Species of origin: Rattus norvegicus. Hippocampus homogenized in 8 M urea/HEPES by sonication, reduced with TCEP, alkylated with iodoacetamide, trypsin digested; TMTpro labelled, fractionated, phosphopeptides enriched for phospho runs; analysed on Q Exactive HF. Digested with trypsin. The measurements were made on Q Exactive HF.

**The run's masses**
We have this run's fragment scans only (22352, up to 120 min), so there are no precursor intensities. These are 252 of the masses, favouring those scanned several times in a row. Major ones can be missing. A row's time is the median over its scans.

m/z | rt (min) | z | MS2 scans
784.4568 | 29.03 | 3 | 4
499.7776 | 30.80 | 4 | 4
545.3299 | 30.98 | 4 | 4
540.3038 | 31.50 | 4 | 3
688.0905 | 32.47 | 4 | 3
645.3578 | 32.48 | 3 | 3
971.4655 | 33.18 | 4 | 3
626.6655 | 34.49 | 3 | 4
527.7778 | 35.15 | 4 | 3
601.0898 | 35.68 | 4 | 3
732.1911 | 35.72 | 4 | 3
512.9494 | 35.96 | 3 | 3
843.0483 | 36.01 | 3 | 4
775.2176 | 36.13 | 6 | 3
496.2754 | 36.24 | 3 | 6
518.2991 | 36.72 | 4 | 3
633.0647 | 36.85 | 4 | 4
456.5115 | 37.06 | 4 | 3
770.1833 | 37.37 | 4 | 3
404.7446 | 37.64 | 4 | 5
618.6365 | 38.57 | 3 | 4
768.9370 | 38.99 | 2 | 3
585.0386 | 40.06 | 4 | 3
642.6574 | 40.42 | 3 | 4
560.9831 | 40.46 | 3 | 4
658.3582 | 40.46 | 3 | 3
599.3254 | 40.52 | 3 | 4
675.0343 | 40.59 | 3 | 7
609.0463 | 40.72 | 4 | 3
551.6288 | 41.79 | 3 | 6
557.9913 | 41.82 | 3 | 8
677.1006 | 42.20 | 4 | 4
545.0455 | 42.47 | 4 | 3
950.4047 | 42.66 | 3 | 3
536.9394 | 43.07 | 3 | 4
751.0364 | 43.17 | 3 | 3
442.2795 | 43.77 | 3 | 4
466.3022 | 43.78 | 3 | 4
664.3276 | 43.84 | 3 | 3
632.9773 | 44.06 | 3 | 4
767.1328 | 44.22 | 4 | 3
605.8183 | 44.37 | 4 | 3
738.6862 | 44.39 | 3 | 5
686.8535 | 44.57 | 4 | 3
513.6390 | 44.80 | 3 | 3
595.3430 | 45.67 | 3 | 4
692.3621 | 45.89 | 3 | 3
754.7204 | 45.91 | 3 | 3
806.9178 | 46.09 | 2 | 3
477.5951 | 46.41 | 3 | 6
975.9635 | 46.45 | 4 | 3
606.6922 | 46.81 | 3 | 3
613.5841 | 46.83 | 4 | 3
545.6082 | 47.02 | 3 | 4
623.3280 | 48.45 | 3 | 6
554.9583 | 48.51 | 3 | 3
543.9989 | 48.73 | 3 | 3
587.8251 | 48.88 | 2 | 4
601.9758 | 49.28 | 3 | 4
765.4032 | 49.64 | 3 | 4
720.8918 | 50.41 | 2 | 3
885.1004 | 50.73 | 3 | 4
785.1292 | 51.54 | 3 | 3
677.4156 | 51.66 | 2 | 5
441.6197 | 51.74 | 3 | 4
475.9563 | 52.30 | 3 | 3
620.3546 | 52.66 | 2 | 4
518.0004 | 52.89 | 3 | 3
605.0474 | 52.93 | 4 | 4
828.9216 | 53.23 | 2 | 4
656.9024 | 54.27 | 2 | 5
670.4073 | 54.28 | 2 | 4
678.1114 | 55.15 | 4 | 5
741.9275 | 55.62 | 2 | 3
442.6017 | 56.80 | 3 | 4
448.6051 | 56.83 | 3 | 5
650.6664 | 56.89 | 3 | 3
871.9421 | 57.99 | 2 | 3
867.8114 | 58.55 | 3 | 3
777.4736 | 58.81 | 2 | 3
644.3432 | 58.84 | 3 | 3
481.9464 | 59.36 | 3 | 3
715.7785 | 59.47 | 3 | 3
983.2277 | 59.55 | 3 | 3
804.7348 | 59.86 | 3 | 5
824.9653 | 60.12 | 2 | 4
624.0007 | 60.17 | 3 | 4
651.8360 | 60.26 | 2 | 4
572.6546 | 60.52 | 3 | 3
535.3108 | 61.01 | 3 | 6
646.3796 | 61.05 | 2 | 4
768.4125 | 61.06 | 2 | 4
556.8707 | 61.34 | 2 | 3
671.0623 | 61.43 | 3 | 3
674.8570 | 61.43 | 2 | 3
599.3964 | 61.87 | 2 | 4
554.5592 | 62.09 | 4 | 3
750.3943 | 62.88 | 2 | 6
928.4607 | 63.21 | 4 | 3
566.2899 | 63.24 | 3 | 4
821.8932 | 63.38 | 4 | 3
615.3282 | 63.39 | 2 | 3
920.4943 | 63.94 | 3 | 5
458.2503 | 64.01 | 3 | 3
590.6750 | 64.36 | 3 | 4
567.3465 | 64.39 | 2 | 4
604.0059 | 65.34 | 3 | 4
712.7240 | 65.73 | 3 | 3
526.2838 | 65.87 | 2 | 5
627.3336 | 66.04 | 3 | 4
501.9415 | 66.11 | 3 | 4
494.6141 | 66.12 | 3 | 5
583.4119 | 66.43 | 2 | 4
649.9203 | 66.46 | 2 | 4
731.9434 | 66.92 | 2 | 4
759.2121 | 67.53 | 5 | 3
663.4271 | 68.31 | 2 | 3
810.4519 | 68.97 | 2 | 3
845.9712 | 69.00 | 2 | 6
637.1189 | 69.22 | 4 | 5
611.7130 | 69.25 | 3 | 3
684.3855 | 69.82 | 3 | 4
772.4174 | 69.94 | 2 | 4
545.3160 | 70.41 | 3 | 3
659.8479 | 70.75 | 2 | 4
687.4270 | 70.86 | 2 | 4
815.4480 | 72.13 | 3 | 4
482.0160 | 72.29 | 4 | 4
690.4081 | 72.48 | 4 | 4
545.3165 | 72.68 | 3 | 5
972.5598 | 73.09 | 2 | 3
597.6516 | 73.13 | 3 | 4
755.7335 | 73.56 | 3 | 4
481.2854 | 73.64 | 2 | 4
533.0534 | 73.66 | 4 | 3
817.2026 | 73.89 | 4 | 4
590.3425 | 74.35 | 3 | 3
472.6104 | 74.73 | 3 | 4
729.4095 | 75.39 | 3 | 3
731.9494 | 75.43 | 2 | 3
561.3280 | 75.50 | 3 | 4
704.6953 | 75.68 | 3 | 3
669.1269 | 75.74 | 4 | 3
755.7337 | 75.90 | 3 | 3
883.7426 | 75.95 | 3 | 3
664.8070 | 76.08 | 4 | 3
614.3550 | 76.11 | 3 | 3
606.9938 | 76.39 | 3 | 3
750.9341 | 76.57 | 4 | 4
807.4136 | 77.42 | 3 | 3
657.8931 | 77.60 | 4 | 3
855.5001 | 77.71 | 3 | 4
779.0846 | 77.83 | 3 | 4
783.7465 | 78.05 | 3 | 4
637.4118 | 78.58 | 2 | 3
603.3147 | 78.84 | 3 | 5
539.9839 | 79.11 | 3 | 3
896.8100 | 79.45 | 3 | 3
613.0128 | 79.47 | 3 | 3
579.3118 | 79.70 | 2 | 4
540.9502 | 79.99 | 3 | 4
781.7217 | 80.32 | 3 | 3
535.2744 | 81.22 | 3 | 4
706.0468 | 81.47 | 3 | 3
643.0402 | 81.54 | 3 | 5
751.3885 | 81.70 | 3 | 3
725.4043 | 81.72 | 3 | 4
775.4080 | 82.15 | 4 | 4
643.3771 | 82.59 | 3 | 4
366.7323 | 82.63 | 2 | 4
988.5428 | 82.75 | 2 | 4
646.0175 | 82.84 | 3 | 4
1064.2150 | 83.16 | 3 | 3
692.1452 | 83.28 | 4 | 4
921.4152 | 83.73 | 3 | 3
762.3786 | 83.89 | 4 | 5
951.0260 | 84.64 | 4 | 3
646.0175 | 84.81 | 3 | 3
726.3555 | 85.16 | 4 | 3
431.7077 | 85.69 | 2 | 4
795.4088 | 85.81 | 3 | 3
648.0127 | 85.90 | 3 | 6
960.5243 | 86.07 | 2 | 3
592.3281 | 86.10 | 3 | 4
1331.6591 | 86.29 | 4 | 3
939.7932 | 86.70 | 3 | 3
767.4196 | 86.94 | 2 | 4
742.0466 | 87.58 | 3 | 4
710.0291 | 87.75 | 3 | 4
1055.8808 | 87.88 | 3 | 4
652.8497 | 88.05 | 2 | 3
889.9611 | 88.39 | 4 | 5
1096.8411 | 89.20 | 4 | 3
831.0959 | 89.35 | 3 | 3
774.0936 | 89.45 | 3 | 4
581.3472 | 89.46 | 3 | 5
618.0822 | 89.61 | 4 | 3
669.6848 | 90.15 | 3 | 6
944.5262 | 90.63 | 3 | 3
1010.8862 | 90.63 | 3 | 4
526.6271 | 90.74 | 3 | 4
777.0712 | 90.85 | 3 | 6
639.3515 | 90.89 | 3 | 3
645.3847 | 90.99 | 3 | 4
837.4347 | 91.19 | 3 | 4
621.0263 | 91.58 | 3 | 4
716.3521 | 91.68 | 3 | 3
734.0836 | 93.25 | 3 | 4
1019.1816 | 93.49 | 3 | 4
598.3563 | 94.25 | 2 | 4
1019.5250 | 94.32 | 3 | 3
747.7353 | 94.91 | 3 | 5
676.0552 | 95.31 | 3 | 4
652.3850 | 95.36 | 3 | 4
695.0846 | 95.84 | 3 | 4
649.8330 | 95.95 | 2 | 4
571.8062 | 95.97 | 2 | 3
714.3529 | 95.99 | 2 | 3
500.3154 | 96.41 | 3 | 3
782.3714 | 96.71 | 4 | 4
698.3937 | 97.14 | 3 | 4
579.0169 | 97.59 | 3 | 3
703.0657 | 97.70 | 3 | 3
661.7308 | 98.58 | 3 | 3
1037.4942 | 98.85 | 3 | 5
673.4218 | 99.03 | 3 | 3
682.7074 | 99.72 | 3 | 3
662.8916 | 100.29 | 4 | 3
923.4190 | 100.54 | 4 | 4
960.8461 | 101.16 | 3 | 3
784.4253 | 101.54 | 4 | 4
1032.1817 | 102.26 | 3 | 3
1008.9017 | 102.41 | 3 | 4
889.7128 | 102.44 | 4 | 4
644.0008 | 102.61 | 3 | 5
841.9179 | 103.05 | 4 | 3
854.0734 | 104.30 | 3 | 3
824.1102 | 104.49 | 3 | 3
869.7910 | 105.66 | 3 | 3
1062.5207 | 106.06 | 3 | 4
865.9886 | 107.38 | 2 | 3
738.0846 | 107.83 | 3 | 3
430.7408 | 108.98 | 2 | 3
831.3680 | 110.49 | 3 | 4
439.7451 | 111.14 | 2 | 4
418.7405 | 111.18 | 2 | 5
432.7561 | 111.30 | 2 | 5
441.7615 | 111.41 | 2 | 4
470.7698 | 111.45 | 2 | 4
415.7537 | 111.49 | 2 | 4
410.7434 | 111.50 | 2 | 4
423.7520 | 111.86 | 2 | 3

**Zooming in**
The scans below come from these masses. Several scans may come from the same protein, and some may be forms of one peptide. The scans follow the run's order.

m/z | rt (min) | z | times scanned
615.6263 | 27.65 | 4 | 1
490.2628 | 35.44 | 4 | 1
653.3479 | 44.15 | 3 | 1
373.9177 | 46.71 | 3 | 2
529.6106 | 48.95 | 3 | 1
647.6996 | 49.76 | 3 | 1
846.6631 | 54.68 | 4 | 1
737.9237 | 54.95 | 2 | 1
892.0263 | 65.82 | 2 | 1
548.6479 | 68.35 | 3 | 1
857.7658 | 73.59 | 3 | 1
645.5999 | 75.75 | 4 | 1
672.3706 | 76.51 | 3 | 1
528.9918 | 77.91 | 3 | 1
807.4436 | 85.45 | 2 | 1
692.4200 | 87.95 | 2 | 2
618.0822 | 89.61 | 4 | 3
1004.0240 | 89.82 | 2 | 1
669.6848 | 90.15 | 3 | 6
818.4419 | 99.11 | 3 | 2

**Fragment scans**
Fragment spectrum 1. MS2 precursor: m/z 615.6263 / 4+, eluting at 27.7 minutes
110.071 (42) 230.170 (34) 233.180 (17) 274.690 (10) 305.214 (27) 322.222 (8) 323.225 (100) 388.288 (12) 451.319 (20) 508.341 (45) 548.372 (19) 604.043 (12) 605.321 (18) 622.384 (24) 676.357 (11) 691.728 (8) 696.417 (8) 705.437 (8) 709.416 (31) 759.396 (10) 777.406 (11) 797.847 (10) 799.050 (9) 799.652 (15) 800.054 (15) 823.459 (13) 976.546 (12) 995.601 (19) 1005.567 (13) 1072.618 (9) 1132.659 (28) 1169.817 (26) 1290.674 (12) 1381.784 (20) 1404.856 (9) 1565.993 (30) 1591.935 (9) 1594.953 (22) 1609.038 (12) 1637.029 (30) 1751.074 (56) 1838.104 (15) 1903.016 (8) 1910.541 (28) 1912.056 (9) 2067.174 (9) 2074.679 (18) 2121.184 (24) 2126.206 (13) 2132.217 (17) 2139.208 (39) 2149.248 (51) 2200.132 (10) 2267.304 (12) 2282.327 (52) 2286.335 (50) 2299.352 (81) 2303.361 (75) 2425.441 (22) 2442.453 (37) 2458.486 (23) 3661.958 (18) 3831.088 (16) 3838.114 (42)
Suggested sequence: (+304.21)-K(+304.21)K(+304.21)PGAGNANSNGK(+304.21)
Confidence in the match: very strong, 99%
Alternatives: none close
From: Metabotropic glutamate receptor 1 (Grm1, P23385)
Peak annotations: cleaved tag 305.214, y1 451.319, y2 508.341, y3 622.384, y4 709.416, y5 823.459, b2 1169.817, y11 1290.674, b7 1565.993, a8 1609.038, b8 1637.029, b9 1751.074, b10 1838.104

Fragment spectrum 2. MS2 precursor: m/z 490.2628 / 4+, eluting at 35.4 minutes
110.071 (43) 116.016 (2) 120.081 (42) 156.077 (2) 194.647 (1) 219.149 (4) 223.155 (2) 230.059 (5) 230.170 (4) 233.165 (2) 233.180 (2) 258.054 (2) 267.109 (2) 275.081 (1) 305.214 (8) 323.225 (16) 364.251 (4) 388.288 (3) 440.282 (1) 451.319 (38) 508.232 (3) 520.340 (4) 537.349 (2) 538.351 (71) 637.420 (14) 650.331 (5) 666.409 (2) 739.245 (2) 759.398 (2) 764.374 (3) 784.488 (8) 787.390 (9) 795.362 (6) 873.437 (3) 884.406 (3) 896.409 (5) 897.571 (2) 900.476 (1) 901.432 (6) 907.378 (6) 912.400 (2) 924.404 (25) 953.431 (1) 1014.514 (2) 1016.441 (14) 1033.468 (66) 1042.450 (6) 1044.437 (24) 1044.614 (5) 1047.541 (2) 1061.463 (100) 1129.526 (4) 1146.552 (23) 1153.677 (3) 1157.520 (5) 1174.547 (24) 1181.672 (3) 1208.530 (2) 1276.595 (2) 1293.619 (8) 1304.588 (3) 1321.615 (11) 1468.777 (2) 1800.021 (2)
Suggested sequence: (+304.21)-C(+57.02)NSEEHIFVSK(+304.21)
Confidence in the match: very strong, 99%
Alternatives: none close
From: Lysosome-associated membrane glycoprotein 1 (Lamp1, P14562)
Peak annotations: immonium H 110.071, immonium F 120.081, internal EH 267.109, cleaved tag 305.214, y5-18(2+) 440.282, y1 451.319, y2-18 520.340, y2 538.351, y3 637.420, y4 784.488, b4 795.362, a5 896.409, y5 897.571, b5-17 907.378, b5 924.404, a6 1033.468, b6-17 1044.437, b6 1061.463, a7 1146.552, b7-17 1157.520, b7 1174.547, a8 1293.619, b8-17 1304.588, b8 1321.615

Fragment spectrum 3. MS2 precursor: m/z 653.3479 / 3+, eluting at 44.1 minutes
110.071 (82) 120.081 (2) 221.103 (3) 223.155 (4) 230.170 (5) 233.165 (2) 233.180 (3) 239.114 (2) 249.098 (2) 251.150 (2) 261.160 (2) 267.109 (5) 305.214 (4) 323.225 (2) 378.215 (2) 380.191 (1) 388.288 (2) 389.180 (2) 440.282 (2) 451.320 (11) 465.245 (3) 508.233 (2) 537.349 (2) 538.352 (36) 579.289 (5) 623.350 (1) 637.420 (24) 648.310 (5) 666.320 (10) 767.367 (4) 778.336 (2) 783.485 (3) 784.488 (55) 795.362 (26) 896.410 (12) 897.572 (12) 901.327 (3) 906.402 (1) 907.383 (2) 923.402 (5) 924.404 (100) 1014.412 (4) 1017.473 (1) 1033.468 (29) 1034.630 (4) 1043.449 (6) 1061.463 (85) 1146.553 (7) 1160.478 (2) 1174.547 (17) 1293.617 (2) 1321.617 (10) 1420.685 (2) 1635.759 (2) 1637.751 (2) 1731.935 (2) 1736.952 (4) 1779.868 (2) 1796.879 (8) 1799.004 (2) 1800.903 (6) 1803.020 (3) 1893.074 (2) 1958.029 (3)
Same neutral mass as scan 2, at another charge, but 9 min later. The peaks in common include scan 2's b6, b7, b8, y1, y2, y3, y4 and y5.
Suggested sequence: (+304.21)-C(+57.02)NSEEHIFVSK(+304.21)
Confidence in the match: very strong, 99%
Alternatives: none close
From: Lysosome-associated membrane glycoprotein 1 (Lamp1, P14562)
Peak annotations: immonium H 110.071, immonium F 120.081, internal HI-28 223.155, internal IF-28 233.165, internal EH-28 239.114, internal EH-18 249.098, internal HI 251.150, internal IF 261.160, internal EH 267.109, cleaved tag 305.214, internal EHI 380.191, y5-18(2+) 440.282, y1 451.320, b1 465.245, y2 538.352, b2 579.289, y3 637.420, b3-18 648.310, b3 666.320, a4 767.367, b4-17 778.336, y4 784.488, b4 795.362, a5 896.410, y5 897.572, b5-18 906.402, b5-17 907.383, b5 924.404, a6 1033.468, y6 1034.630, b6-18 1043.449, b6 1061.463, a7 1146.553, b7 1174.547, a8 1293.617, b8 1321.617, b9 1420.685, precursor 1958.029

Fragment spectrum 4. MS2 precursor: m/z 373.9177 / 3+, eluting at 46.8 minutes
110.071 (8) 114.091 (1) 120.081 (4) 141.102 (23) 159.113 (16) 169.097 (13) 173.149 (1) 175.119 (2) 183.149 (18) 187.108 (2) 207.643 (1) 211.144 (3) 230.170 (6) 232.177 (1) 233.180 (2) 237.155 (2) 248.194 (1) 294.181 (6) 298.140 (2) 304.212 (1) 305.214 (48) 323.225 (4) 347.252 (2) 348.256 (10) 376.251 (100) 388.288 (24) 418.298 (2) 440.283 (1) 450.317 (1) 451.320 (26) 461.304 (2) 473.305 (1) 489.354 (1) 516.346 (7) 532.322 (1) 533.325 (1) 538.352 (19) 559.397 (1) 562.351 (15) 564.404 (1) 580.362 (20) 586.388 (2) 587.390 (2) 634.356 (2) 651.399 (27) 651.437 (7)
Suggested sequence: no peptide assigned

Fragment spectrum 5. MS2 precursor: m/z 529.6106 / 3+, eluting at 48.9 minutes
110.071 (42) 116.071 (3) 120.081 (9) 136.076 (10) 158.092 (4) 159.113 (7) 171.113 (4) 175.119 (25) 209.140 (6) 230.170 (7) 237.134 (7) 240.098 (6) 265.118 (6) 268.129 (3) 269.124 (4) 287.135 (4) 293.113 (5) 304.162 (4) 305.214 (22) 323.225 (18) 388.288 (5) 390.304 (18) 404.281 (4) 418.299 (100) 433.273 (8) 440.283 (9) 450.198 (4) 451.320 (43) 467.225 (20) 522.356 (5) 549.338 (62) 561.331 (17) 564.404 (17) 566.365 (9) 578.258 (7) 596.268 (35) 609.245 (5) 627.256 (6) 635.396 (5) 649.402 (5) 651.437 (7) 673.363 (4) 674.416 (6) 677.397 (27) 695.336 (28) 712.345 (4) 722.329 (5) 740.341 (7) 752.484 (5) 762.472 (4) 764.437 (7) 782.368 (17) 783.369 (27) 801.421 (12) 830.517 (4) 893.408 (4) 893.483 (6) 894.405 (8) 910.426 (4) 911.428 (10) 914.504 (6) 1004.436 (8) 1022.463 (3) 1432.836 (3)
Suggested sequence: (+304.21)-LMQQSVEYER
Confidence in the match: very strong, 99%
Alternatives: none close
From: T-complex 11 like 1 (Tcp11l1, A0A8I5ZPS2)
Peak annotations: immonium Y 136.076, y1-17 158.092, y1 175.119, internal EY-28 265.118, y2-17 287.135, internal EY 293.113, y2 304.162, cleaved tag 305.214, a1 390.304, b1 418.299, y3-17 450.198, y3 467.225, b2 549.338, y4-18 578.258, y4 596.268, a3 649.402, b3 677.397, y5 695.336, y6 782.368, y7 910.426

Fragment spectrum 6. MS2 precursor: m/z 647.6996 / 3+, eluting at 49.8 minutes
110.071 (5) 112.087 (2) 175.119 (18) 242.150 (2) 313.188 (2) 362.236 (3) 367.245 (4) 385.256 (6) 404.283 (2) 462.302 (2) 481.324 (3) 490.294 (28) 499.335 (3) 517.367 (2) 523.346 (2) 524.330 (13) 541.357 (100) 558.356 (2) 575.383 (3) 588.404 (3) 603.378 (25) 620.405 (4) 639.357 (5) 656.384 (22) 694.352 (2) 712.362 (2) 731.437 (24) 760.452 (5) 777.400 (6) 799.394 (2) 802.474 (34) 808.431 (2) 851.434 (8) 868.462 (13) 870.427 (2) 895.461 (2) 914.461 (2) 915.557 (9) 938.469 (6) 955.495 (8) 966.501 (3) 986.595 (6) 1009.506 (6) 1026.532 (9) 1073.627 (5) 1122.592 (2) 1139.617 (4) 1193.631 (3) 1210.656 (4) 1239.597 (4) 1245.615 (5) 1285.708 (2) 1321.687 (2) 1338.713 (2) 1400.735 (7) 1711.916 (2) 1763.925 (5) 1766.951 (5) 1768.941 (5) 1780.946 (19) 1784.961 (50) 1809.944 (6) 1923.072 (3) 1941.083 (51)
Suggested sequence: (+304.21)-GQIQALASPDDPIRR
Confidence in the match: very strong, 99%
Alternatives: none close
From: T-complex 11 like 1 (Tcp11l1, A0A8I5ZPS2)
Peak annotations: immonium R-17 112.087, y1 175.119, internal QI 242.150, internal IQA 313.188, b1 362.236, internal PIR 367.245, a2 462.302, b2 490.294, y4-18 523.346, y4-17 524.330, y4 541.357, a3 575.383, b3 603.378, y5-17 639.357, y5 656.384, internal PDDPIR 694.352, b4 731.437, b5 802.474, y7-17 851.434, y7 868.462, b6 915.557, y8-17 938.469, y8 955.495, b7 986.595, y9-17 1009.506, y9 1026.532, b8 1073.627, y10-17 1122.592, y10 1139.617, y11-17 1193.631, y11 1210.656, b10 1285.708, y12-17 1321.687, y12 1338.713, b11 1400.735, precursor 1941.083

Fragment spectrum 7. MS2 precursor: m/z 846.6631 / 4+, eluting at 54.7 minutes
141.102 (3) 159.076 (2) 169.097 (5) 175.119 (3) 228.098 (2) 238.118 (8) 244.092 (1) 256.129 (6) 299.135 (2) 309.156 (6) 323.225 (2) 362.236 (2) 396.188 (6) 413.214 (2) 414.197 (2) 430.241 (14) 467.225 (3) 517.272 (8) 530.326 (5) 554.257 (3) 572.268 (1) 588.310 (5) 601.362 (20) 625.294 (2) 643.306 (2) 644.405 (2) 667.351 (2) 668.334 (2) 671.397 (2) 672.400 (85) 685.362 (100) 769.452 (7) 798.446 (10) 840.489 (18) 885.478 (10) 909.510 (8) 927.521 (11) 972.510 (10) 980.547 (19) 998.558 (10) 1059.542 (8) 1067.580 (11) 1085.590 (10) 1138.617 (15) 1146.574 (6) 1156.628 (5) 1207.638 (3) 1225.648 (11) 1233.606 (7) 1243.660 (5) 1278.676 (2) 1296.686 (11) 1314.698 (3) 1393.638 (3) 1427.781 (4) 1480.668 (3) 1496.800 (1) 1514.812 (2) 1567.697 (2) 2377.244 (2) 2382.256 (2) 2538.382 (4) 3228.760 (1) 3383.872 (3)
Suggested sequence: (+304.21)-GPAAAPASASASALSAGSSSSC(+57.02)SSSSSLPASPASR
Confidence in the match: very strong, 99%
Alternatives: none close
From: Coiled-coil domain containing 177 (Ccdc177, D4A8V2)
Peak annotations: internal PA-28 141.102, internal AS 159.076, internal PA 169.097, y1 175.119, internal PAS-18 238.118, internal PAS 256.129, b1 362.236, y4-17 413.214, internal PASAS 414.197, y4 430.241, y5 517.272, b3 530.326, y6 588.310, b4 601.362, a5 644.405, y7-18 667.351, y7-17 668.334, b5 672.400, y7 685.362, b6 769.452, y8 798.446, b7 840.489, y9 885.478, b8-18 909.510, b8 927.521, y10 972.510, b9-18 980.547, b9 998.558, y11 1059.542, b10-18 1067.580, b10 1085.590, b11-18 1138.617, y12 1146.574, b11 1156.628, b12-18 1225.648, y13 1233.606, b12 1243.660, b13-18 1296.686, b13 1314.698, y14 1393.638, b14 1427.781, y15 1480.668, b15-18 1496.800, b15 1514.812, y16 1567.697

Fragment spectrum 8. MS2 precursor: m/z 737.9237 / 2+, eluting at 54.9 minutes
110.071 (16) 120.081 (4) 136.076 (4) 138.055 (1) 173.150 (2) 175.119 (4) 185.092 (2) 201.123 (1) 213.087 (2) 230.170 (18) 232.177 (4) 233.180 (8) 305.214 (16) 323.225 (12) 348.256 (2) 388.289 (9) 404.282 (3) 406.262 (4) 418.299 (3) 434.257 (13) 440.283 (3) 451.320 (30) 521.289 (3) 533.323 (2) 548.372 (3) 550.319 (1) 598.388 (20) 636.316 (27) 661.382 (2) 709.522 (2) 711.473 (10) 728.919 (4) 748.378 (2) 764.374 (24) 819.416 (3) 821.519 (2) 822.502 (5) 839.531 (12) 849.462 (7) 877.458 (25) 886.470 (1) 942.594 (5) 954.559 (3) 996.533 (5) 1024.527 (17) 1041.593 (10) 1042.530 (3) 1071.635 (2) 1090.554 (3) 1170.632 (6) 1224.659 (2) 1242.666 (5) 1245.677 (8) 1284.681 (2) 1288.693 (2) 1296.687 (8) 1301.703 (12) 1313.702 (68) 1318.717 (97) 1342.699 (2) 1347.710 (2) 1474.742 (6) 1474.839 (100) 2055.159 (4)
Suggested sequence: (+304.21)-ESDQLFK(+304.21)
Confidence in the match: very strong, 99%
Alternatives: none close
From: Tetratricopeptide repeat domain 39C (Ttc39c, A0A0G2JXC8)
Peak annotations: immonium F 120.081, cleaved tag 305.214, a1 406.262, b1 434.257, y1 451.320, b2 521.289, y2 598.388, b3 636.316, y3 711.473, precursor-18(2+) 728.919, b4 764.374, y4-18 821.519, y4-17 822.502, y4 839.531, a5 849.462, b5 877.458, y5 954.559, a6 996.533, b6 1024.527, y6 1041.593, precursor 1474.839

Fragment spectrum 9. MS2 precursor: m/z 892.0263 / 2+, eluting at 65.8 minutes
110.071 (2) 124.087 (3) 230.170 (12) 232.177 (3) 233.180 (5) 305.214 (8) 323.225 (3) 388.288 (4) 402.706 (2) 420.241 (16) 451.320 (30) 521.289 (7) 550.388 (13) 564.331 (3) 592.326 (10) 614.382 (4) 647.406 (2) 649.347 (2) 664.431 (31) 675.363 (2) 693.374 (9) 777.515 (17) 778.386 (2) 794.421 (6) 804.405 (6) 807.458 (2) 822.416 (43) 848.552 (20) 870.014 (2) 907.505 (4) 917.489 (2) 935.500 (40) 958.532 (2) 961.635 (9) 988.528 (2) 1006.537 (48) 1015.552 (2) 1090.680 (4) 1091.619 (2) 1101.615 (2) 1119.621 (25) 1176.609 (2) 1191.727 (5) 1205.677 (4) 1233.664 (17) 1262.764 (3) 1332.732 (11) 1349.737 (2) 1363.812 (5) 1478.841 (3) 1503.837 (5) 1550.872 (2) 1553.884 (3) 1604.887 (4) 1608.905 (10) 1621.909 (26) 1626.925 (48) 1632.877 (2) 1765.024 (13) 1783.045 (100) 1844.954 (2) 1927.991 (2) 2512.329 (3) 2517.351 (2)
Suggested sequence: (+304.21)-DTATEIAINVK(+304.21)
Confidence in the match: very strong, 99%
Alternatives: none close
From: Diacylglycerol kinase (Dgkh, D3ZSZ6)
Peak annotations: cleaved tag 305.214, b1 420.241, y1 451.320, b2 521.289, y2 550.388, a3 564.331, b3 592.326, y3-17 647.406, y3 664.431, b4-18 675.363, b4 693.374, y4 777.515, a5 794.421, b5-18 804.405, b5 822.416, y5 848.552, a6 907.505, b6-18 917.489, b6 935.500, y6 961.635, b7-18 988.528, b7 1006.537, y7 1090.680, a8 1091.619, b8-18 1101.615, b8 1119.621, y8 1191.727, a9 1205.677, b9 1233.664, y9 1262.764, b10 1332.732, y10 1363.812, precursor 1783.045

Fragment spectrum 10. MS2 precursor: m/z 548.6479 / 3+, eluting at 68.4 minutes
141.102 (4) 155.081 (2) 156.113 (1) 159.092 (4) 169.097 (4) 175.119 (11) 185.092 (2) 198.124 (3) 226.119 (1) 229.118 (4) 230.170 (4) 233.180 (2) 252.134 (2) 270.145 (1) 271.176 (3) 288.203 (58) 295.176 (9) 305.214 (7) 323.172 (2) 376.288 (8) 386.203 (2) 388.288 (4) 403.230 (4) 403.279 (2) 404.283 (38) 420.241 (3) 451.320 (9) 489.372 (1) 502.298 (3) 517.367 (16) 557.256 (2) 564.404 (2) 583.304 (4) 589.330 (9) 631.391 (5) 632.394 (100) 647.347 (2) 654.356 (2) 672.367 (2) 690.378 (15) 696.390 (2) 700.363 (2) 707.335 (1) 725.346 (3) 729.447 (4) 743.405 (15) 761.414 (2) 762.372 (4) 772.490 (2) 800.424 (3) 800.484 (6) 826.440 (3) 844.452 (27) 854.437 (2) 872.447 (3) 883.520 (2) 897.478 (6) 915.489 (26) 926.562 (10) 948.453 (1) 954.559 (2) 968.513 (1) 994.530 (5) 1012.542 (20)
Suggested sequence: (+304.21)-VIDPAT(-18.01)ATSVDLR
Confidence in the match: moderate, 80%
Alternatives: (+304.21)-VIDPATAT(-18.01)SVDLR (very weak, 10%)
These differ only in where the modification sits.
From: T-complex protein 1 subunit delta (Cct4, Q7TPB1)
Peak annotations, taking the likeliest candidate: internal PA-28 141.102, internal AT(-18.01) 155.081, internal PA 169.097, y1 175.119, internal AT(-18.01)A 226.119, internal ID 229.118, internal PAT(-18.01) 252.134, y2-17 271.176, y2 288.203, cleaved tag 305.214, internal PAT(-18.01)A 323.172, a1 376.288, y3-17 386.203, y3 403.230, b1 404.283, a2 489.372, y4 502.298, b2 517.367, y5 589.330, b3 632.394, y6-18 672.367, y6 690.378, b4 729.447, y7-18 743.405, y7 761.414, a5 772.490, b5 800.484, y8-18 826.440, y8 844.452, b6 883.520, y9-18 897.478, y9 915.489, a7 926.562, b7 954.559, y10-18 994.530, y10 1012.542

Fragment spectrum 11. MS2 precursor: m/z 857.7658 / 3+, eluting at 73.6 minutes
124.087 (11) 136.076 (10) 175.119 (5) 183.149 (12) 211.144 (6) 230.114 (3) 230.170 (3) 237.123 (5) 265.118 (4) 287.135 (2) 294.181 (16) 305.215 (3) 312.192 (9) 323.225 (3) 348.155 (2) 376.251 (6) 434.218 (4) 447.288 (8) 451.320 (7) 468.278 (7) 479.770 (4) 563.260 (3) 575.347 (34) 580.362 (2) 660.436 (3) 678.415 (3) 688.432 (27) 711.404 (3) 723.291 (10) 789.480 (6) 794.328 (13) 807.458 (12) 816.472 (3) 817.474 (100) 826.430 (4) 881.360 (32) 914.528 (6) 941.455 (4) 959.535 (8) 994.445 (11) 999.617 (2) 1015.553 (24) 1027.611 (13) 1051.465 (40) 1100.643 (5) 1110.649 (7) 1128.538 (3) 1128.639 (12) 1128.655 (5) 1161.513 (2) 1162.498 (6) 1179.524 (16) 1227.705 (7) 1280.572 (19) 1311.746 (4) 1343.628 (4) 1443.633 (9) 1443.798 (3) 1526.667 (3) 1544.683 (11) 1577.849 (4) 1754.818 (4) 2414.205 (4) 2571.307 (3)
Suggested sequence: (+304.21)-AAQLEPITYTQGLSAC(+57.02)EQMR
Confidence in the match: very strong, 99%
Alternatives: none close
From: RCG21806 (Rhof, A6J167)
Peak annotations: immonium Y 136.076, y1 175.119, internal PI-28 183.149, internal PI 211.144, internal TQ 230.114, internal TY-28 237.123, internal TY 265.118, internal TQG 287.135, internal PIT-18 294.181, cleaved tag 305.215, internal PIT 312.192, b1 376.251, y3 434.218, b2 447.288, y4 563.260, b3 575.347, a4 660.436, b4 688.432, y5 723.291, a5 789.480, y6 794.328, b5 817.474, y7 881.360, b6 914.528, y8 994.445, a7 999.617, b7 1027.611, y9 1051.465, b8-18 1110.649, b8 1128.655, y10-18 1161.513, y10-17 1162.498, y10 1179.524, y11 1280.572, y12 1443.633, y13-18 1526.667, y13 1544.683, b12 1577.849, y15 1754.818

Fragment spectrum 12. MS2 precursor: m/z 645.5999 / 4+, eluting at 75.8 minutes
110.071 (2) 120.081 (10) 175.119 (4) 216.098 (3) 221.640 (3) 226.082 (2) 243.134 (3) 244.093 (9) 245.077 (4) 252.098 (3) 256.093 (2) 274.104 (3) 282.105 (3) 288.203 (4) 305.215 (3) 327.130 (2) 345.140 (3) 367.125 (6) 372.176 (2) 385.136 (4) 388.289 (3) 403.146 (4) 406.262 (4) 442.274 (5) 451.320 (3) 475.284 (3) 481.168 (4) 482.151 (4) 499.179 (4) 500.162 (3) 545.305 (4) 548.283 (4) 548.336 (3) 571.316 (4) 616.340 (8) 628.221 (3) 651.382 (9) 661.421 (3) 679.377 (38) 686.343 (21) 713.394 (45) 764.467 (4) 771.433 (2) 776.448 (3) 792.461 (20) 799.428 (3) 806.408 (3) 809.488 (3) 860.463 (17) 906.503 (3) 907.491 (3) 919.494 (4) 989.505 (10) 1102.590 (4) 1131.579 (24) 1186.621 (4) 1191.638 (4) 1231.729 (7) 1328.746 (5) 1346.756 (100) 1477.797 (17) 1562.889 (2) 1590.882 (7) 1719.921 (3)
Suggested sequence: (+304.21)-HEDLK(+304.21)DMLEFPAQELR
Confidence in the match: very strong, 99%
Alternatives: none close
From: Transcription elongation factor SPT5 (Supt5h, A0A8I5ZR84)
Peak annotations: immonium H 110.071, immonium F 120.081, y1 175.119, b1(2+) 221.640, internal LE 243.134, internal ED 245.077, y2 288.203, cleaved tag 305.215, b1 442.274, y4 545.305, internal K(+304.21)D 548.336, b2 571.316, y5 616.340, internal DLK(+304.21) 661.421, internal K(+304.21)DM 679.377, b3 686.343, y6 713.394, a4 771.433, internal DLK(+304.21)D 776.448, internal LK(+304.21)DM 792.461, b4 799.428, y7 860.463, y8 989.505, y9 1102.590, b5 1231.729, b6-18 1328.746, b6 1346.756, b7 1477.797, a8 1562.889, b8 1590.882, b9 1719.921

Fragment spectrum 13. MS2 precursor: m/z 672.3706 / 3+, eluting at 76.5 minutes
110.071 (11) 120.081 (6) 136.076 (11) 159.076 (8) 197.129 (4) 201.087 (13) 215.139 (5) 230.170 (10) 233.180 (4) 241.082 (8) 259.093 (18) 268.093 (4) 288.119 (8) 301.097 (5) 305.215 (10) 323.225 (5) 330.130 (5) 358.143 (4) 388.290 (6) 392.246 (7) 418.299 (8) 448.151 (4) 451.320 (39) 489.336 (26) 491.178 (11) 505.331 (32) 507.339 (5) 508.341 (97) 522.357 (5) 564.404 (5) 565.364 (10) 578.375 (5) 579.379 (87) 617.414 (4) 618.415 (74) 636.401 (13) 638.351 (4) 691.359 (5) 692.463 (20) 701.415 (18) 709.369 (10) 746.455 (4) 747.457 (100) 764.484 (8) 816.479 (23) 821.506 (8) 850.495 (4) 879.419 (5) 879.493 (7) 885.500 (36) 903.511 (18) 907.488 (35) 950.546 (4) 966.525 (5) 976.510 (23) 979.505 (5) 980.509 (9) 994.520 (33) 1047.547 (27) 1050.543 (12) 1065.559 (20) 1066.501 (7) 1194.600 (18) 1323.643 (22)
Suggested sequence: (+304.21)-SLLEC(+57.02)SAEEIAGK(+304.21)
Confidence in the match: very strong, 99%
Alternatives: none close
From: E3 ubiquitin-protein ligase (Ubr2, D5MTH0)
Peak annotations: internal SA 159.076, internal AE 201.087, internal EE-18 241.082, internal EE 259.093, internal SAE 288.119, cleaved tag 305.215, internal AEE 330.130, b1 392.246, internal EC(+57.02)SA 448.151, y1 451.320, b2 505.331, y2 508.341, y3 579.379, b3 618.415, y4 692.463, b4 747.457, y5 821.506, a5 879.493, b5 907.488, y6 950.546, a6 966.525, b6-18 976.510, b6 994.520, b7-18 1047.547, b7 1065.559, b8 1194.600, b9 1323.643

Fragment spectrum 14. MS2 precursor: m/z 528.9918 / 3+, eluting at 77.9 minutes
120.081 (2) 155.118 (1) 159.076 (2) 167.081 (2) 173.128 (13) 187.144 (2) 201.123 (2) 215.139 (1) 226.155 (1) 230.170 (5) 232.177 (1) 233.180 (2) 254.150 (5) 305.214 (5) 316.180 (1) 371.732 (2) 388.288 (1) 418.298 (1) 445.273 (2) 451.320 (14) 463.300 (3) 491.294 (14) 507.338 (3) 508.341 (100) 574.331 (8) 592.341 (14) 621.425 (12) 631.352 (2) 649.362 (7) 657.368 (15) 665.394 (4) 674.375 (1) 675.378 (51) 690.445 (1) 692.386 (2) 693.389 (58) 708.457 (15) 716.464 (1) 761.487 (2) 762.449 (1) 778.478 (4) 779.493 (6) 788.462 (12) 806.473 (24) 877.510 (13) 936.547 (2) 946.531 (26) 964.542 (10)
Suggested sequence: (+304.21)-WTTLASIGK(+304.21)
Confidence in the match: very strong, 99%
Alternatives: none close
From: Diacylglycerol kinase (Dgkh, D3ZSZ6)
Peak annotations: internal AS 159.076, internal SI-28 173.128, internal TL-28 187.144, internal SI 201.123, internal TL 215.139, cleaved tag 305.214, y1 451.320, a1 463.300, b1 491.294, y2 508.341, b2-18 574.331, b2 592.341, y3 621.425, a3 665.394, b3-18 675.378, y4-18 690.445, b3 693.389, y4 708.457, y5-18 761.487, a4 778.478, y5 779.493, b4-18 788.462, b4 806.473, b5 877.510, a6 936.547, b6-18 946.531, b6 964.542

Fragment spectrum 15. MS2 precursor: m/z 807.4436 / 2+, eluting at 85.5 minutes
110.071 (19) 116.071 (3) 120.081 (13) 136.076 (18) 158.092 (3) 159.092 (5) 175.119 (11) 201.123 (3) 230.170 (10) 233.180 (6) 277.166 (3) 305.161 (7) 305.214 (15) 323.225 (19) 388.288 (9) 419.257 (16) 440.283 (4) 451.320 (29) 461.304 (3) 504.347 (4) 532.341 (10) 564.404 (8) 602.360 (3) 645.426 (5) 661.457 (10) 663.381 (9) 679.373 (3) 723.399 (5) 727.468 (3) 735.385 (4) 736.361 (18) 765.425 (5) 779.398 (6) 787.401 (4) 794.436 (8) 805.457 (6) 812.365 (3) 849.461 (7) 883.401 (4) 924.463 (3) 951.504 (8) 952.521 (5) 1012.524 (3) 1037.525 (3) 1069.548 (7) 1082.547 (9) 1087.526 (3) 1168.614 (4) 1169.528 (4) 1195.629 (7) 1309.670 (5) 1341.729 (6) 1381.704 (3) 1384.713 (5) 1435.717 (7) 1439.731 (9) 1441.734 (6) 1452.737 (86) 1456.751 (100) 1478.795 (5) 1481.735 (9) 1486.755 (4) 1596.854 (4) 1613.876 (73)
Suggested sequence: (+304.21)-NLMWYGVLGTR
Confidence in the match: very strong, 99%
Alternatives: none close
From: Diacylglycerol kinase (Dgkh, D3ZSZ6)
Peak annotations: immonium Y 136.076, y1-17 158.092, immonium W 159.092, y1 175.119, cleaved tag 305.214, b1 419.257, a2 504.347, b2 532.341, y6 602.360, b3 663.381, y7 765.425, b4 849.461, y8 951.504, b5 1012.524, b6 1069.548, y9 1082.547, b7 1168.614, y10 1195.629, precursor 1613.876
Likely also present: (+304.21)-NILC(+57.02)FPIK(+304.21) (2+), giving y1 451.320, y2 564.404, b3 645.426, y3 661.457, b4 805.457, b5 952.521

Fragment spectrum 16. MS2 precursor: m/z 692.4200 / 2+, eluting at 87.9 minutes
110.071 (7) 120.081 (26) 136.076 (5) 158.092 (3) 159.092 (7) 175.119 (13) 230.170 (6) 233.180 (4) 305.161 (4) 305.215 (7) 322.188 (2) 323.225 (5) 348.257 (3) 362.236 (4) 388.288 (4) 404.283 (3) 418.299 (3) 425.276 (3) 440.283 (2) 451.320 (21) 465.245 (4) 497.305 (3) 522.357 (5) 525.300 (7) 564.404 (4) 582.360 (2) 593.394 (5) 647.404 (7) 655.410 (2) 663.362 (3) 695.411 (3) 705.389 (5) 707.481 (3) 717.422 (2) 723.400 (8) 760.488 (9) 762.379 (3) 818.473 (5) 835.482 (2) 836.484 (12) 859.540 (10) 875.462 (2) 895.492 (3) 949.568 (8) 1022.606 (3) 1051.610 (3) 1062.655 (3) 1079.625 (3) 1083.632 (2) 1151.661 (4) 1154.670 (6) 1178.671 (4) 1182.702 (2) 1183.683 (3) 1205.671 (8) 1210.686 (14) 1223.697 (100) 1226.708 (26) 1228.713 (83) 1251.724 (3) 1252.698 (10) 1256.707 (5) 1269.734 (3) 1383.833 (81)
Suggested sequence: (+304.21)-GYPTLLLFR
Confidence in the match: very strong, 99%
Alternatives: none close
From: protein disulfide-isomerase (Txndc5, A0ABK0M279)
Peak annotations: immonium F 120.081, immonium Y 136.076, y1-17 158.092, y1 175.119, y2-17 305.161, cleaved tag 305.215, y2 322.188, b1 362.236, a2 497.305, b2 525.300, b4-18 705.389, b4 723.400, b5-18 818.473, b5 836.484, y7 859.540, b6 949.568, y8 1022.606, b7 1062.655, precursor 1383.833

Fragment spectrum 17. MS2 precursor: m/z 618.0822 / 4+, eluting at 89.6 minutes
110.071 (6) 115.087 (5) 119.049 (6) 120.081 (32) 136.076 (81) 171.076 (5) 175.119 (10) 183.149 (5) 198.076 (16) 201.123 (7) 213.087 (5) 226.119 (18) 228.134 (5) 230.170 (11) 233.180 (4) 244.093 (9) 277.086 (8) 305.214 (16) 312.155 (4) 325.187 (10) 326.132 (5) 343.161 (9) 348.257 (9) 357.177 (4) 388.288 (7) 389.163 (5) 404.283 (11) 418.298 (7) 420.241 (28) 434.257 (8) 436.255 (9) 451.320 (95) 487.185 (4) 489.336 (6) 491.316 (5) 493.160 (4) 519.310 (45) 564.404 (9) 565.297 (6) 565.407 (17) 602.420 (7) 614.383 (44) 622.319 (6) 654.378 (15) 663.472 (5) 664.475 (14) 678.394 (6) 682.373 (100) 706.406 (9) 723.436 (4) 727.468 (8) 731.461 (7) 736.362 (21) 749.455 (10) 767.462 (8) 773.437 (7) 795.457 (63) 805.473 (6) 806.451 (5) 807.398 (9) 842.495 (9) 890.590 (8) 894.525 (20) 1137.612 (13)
Suggested sequence: (+304.21)-DVYIVQDLM(+15.99)ETDLYK(+304.21)
Confidence in the match: very strong, 99%
Alternatives: none close
From: Mitogen-activated protein kinase 1 (Mapk1, P63086) (or a close relative)
Peak annotations: immonium Y 136.076, internal VQ 228.134, internal QD 244.093, internal M(+15.99)E 277.086, cleaved tag 305.214, internal VQD 343.161, internal QDL 357.177, b1 420.241, y1 451.320, a2 491.316, internal M(+15.99)ETD 493.160, b2 519.310, y2 614.383, a3 654.378, b3 682.373, y3 727.468, a4 767.462, b4 795.457, y4 842.495, b5 894.525, b7 1137.612

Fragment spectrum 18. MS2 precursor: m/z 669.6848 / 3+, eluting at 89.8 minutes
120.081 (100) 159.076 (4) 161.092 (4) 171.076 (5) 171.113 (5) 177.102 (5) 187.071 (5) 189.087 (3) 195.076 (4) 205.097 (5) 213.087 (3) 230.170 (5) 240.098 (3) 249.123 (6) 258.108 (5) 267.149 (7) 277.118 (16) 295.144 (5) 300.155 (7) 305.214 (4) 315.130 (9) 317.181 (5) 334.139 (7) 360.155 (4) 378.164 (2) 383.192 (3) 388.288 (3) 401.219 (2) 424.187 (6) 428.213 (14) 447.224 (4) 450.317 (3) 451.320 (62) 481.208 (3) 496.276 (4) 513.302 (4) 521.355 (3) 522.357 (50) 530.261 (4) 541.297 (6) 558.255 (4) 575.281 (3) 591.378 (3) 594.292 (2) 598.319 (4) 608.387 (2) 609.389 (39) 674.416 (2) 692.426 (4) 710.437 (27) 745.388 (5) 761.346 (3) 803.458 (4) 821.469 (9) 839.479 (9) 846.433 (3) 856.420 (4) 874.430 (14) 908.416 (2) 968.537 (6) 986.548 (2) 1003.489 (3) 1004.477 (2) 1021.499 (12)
Suggested sequence: LGEQLGFEFFETSAK(+304.21)
Confidence in the match: very strong, 99%
Alternatives: none close
From: Ras-related protein Rab-3C (Rab3c, P62824)
Peak annotations: immonium F 120.081, internal SA 159.076, internal TS-28 161.092, internal TS-18 171.076, b2 171.113, internal GF-28 177.102, internal GE 187.071, internal TS 189.087, internal GF 205.097, internal EQ-18 240.098, internal FE-28 249.123, internal EQ 258.108, internal FF-28 267.149, internal FE 277.118, internal FF 295.144, b3 300.155, cleaved tag 305.214, internal GEQ 315.130, internal GFE 334.139, internal FET-18 360.155, internal FET 378.164, internal FEF 424.187, b4 428.213, internal LGFE 447.224, y1 451.320, internal GFEF 481.208, a5 513.302, y2 522.357, b5 541.297, y3-18 591.378, b6 598.319, y3 609.389, y4-18 692.426, y4 710.437, b7 745.388, y5-18 821.469, y5 839.479, a8 846.433, b8-18 856.420, b8 874.430, y6-18 968.537, y6 986.548, b9-18 1003.489, b9-17 1004.477, b9 1021.499

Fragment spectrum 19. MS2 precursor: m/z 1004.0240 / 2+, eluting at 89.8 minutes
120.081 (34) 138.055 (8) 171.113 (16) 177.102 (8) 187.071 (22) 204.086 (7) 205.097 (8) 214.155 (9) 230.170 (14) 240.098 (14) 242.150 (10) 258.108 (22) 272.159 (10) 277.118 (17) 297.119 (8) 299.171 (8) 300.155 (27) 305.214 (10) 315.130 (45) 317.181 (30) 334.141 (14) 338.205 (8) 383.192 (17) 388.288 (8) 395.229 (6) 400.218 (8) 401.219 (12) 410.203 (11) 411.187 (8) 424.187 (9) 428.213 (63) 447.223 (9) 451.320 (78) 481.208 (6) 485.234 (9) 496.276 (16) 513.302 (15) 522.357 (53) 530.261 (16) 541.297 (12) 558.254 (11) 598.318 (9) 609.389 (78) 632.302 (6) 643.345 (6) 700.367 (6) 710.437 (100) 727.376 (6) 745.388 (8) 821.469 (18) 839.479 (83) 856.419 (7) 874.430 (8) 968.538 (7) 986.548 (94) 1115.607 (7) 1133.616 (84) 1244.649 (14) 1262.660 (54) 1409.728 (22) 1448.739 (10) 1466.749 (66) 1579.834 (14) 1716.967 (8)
The same neutral mass as scan 18, in a different charge state and at about the same time. The peaks in common include scan 18's b7, b8, y1, y2, y3, y4, y5 and y6.
Suggested sequence: LGEQLGFEFFETSAK(+304.21)
Confidence in the match: very strong, 99%
Alternatives: none close
From: Ras-related protein Rab-3C (Rab3c, P62824)
Peak annotations: immonium F 120.081, b2 171.113, internal GF-28 177.102, internal GE 187.071, internal GF 205.097, internal QL-28 214.155, internal EQ-18 240.098, internal QL 242.150, internal EQ 258.108, a3 272.159, internal FE 277.118, internal GEQ-18 297.119, internal QLG 299.171, b3 300.155, cleaved tag 305.214, internal GEQ 315.130, internal GFE 334.141, a4 400.218, b4-18 410.203, b4-17 411.187, internal FEF 424.187, b4 428.213, internal LGFE 447.223, y1 451.320, internal GFEF 481.208, a5 513.302, y2 522.357, b5 541.297, b6 598.318, y3 609.389, y4 710.437, b7-18 727.376, b7 745.388, y5-18 821.469, y5 839.479, b8-18 856.419, b8 874.430, y6-18 968.538, y6 986.548, y7-18 1115.607, y7 1133.616, y8-18 1244.649, y8 1262.660, y9 1409.728, y10-18 1448.739, y10 1466.749, y11 1579.834

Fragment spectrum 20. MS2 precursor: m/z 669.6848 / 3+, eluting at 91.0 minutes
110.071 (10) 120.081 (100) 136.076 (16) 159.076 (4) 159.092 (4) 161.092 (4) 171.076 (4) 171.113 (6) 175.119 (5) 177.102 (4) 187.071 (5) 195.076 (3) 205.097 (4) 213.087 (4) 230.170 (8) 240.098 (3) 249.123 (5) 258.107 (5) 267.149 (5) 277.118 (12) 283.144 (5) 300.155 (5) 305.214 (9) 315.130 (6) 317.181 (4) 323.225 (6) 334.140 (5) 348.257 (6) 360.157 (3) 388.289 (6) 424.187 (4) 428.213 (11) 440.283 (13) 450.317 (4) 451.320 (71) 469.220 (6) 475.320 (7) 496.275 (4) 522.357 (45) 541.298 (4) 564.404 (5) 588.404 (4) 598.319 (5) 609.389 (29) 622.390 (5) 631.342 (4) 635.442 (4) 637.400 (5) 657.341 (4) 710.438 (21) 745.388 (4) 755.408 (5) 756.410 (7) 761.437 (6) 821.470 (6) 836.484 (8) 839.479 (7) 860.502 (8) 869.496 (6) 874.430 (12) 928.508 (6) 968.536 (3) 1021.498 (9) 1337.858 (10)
The same precursor as scan 18. Shared peaks include that scan's b7, b8, b9, y1, y2, y3, y4 and y5.
Suggested sequence: LGEQLGFEFFETSAK(+304.21)
Confidence in the match: very strong, 99%
Alternatives: none close
From: Ras-related protein Rab-3C (Rab3c, P62824)
Peak annotations: immonium F 120.081, internal SA 159.076, b2 171.113, internal GF-28 177.102, internal GE 187.071, internal GF 205.097, internal EQ-18 240.098, internal FE-28 249.123, internal EQ 258.107, internal FE 277.118, b3 300.155, cleaved tag 305.214, internal GEQ 315.130, internal GFE 334.140, internal FEF 424.187, b4 428.213, y1 451.320, y2 522.357, b5 541.298, b6 598.319, y3 609.389, y4 710.438, b7 745.388, y5-18 821.470, y5 839.479, b8 874.430, y6-18 968.536, b9 1021.498

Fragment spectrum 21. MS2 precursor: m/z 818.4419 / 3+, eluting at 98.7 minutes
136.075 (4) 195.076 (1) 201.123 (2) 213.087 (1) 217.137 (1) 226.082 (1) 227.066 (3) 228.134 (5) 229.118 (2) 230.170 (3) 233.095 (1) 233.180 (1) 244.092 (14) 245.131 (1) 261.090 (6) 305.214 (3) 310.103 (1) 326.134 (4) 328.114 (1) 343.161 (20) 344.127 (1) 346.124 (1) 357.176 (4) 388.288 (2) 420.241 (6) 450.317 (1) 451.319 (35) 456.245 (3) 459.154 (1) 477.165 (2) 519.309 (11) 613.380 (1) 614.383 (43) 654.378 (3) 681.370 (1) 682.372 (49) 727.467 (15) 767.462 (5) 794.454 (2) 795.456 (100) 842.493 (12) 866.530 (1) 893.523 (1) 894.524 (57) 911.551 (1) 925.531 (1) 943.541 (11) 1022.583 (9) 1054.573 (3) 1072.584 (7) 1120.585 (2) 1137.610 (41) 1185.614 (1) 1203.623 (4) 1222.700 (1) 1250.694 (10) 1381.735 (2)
Compared with scan 17, this peptide measures about 16.00 Da lighter. Shared peaks include scan 17's b3, b4, b5, b7, y1, y2, y3 and y4.
Suggested sequence: (+304.21)-DVYIVQDLMETDLYK(+304.21)
Confidence in the match: very strong, 99%
Alternatives: none close
From: Mitogen-activated protein kinase 1 (Mapk1, P63086) (or a close relative)
Peak annotations: immonium Y 136.075, internal DL-28 201.123, internal LM-28 217.137, internal VQ 228.134, internal DL 229.118, internal ME-28 233.095, internal QD 244.092, internal LM 245.131, internal ME 261.090, cleaved tag 305.214, internal ETD-18 328.114, internal VQD 343.161, internal ETD 346.124, internal QDL 357.176, b1 420.241, y1 451.319, internal IVQD 456.245, internal METD 477.165, b2 519.309, y2 614.383, a3 654.378, b3 682.372, y3 727.467, a4 767.462, b4 795.456, y4 842.493, a5 866.530, b5 894.524, y5-18 925.531, y5 943.541, b6 1022.583, y6-18 1054.573, y6 1072.584, b7-17 1120.585, b7 1137.610, y7-18 1185.614, y7 1203.623, a8 1222.700, b8 1250.694, b9 1381.735

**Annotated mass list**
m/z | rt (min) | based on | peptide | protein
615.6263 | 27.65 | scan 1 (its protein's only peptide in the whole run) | (+304.21)-K(+304.21)K(+304.21)PGAGNANSNGK(+304.21) | Grm1 (rests on one peptide)
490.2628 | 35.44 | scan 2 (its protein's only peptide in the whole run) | (+304.21)-C(+57.02)NSEEHIFVSK(+304.21) | Lamp1 (rests on one peptide)
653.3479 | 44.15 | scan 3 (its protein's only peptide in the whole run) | (+304.21)-C(+57.02)NSEEHIFVSK(+304.21) | Lamp1 (rests on one peptide)
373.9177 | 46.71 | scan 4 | not assigned | -
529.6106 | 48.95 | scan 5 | (+304.21)-LMQQSVEYER | Tcp11l1
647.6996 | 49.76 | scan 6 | (+304.21)-GQIQALASPDDPIRR | Tcp11l1
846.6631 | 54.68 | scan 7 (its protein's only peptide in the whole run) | (+304.21)-GPAAAPASASASALSAGSSSSC(+57.02)SSSSSLPASPASR | Ccdc177 (rests on one peptide)
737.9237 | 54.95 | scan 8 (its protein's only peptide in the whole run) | (+304.21)-ESDQLFK(+304.21) | Ttc39c (rests on one peptide)
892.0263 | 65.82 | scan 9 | (+304.21)-DTATEIAINVK(+304.21) | Dgkh
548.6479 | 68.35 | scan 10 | (+304.21)-VIDPAT(-18.01)ATSVDLR (site uncertain) | Cct4
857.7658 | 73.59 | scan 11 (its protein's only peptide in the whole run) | (+304.21)-AAQLEPITYTQGLSAC(+57.02)EQMR | Rhof (rests on one peptide)
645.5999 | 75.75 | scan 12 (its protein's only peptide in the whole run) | (+304.21)-HEDLK(+304.21)DMLEFPAQELR | Supt5h (rests on one peptide)
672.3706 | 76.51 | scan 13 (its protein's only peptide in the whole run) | (+304.21)-SLLEC(+57.02)SAEEIAGK(+304.21) | Ubr2 (rests on one peptide)
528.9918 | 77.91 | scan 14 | (+304.21)-WTTLASIGK(+304.21) | Dgkh
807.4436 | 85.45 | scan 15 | (+304.21)-NLMWYGVLGTR | Dgkh
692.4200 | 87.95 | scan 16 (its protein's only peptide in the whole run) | (+304.21)-GYPTLLLFR | Txndc5 (rests on one peptide)
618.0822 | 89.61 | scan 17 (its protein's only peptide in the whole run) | (+304.21)-DVYIVQDLM(+15.99)ETDLYK(+304.21) | Mapk1 (or a close relative) (rests on one peptide)
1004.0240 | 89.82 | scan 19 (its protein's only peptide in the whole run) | LGEQLGFEFFETSAK(+304.21) | Rab3c (rests on one peptide)
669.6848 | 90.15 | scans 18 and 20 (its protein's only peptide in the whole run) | LGEQLGFEFFETSAK(+304.21) | Rab3c (rests on one peptide)
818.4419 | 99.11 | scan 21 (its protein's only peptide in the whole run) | (+304.21)-DVYIVQDLMETDLYK(+304.21) | Mapk1 (or a close relative) (rests on one peptide)

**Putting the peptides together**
- Scans 5 and 6: 2 peptides of T-complex 11 like 1 (Tcp11l1, A0A8I5ZPS2). These scans cover residues 238-247 and 426-440 of its 548 residues.
- Scans 9, 14 and 15: 3 peptides of Diacylglycerol kinase (Dgkh, D3ZSZ6). These scans cover residues 418-426, 989-999 and 1230-1240 of its 1404 residues.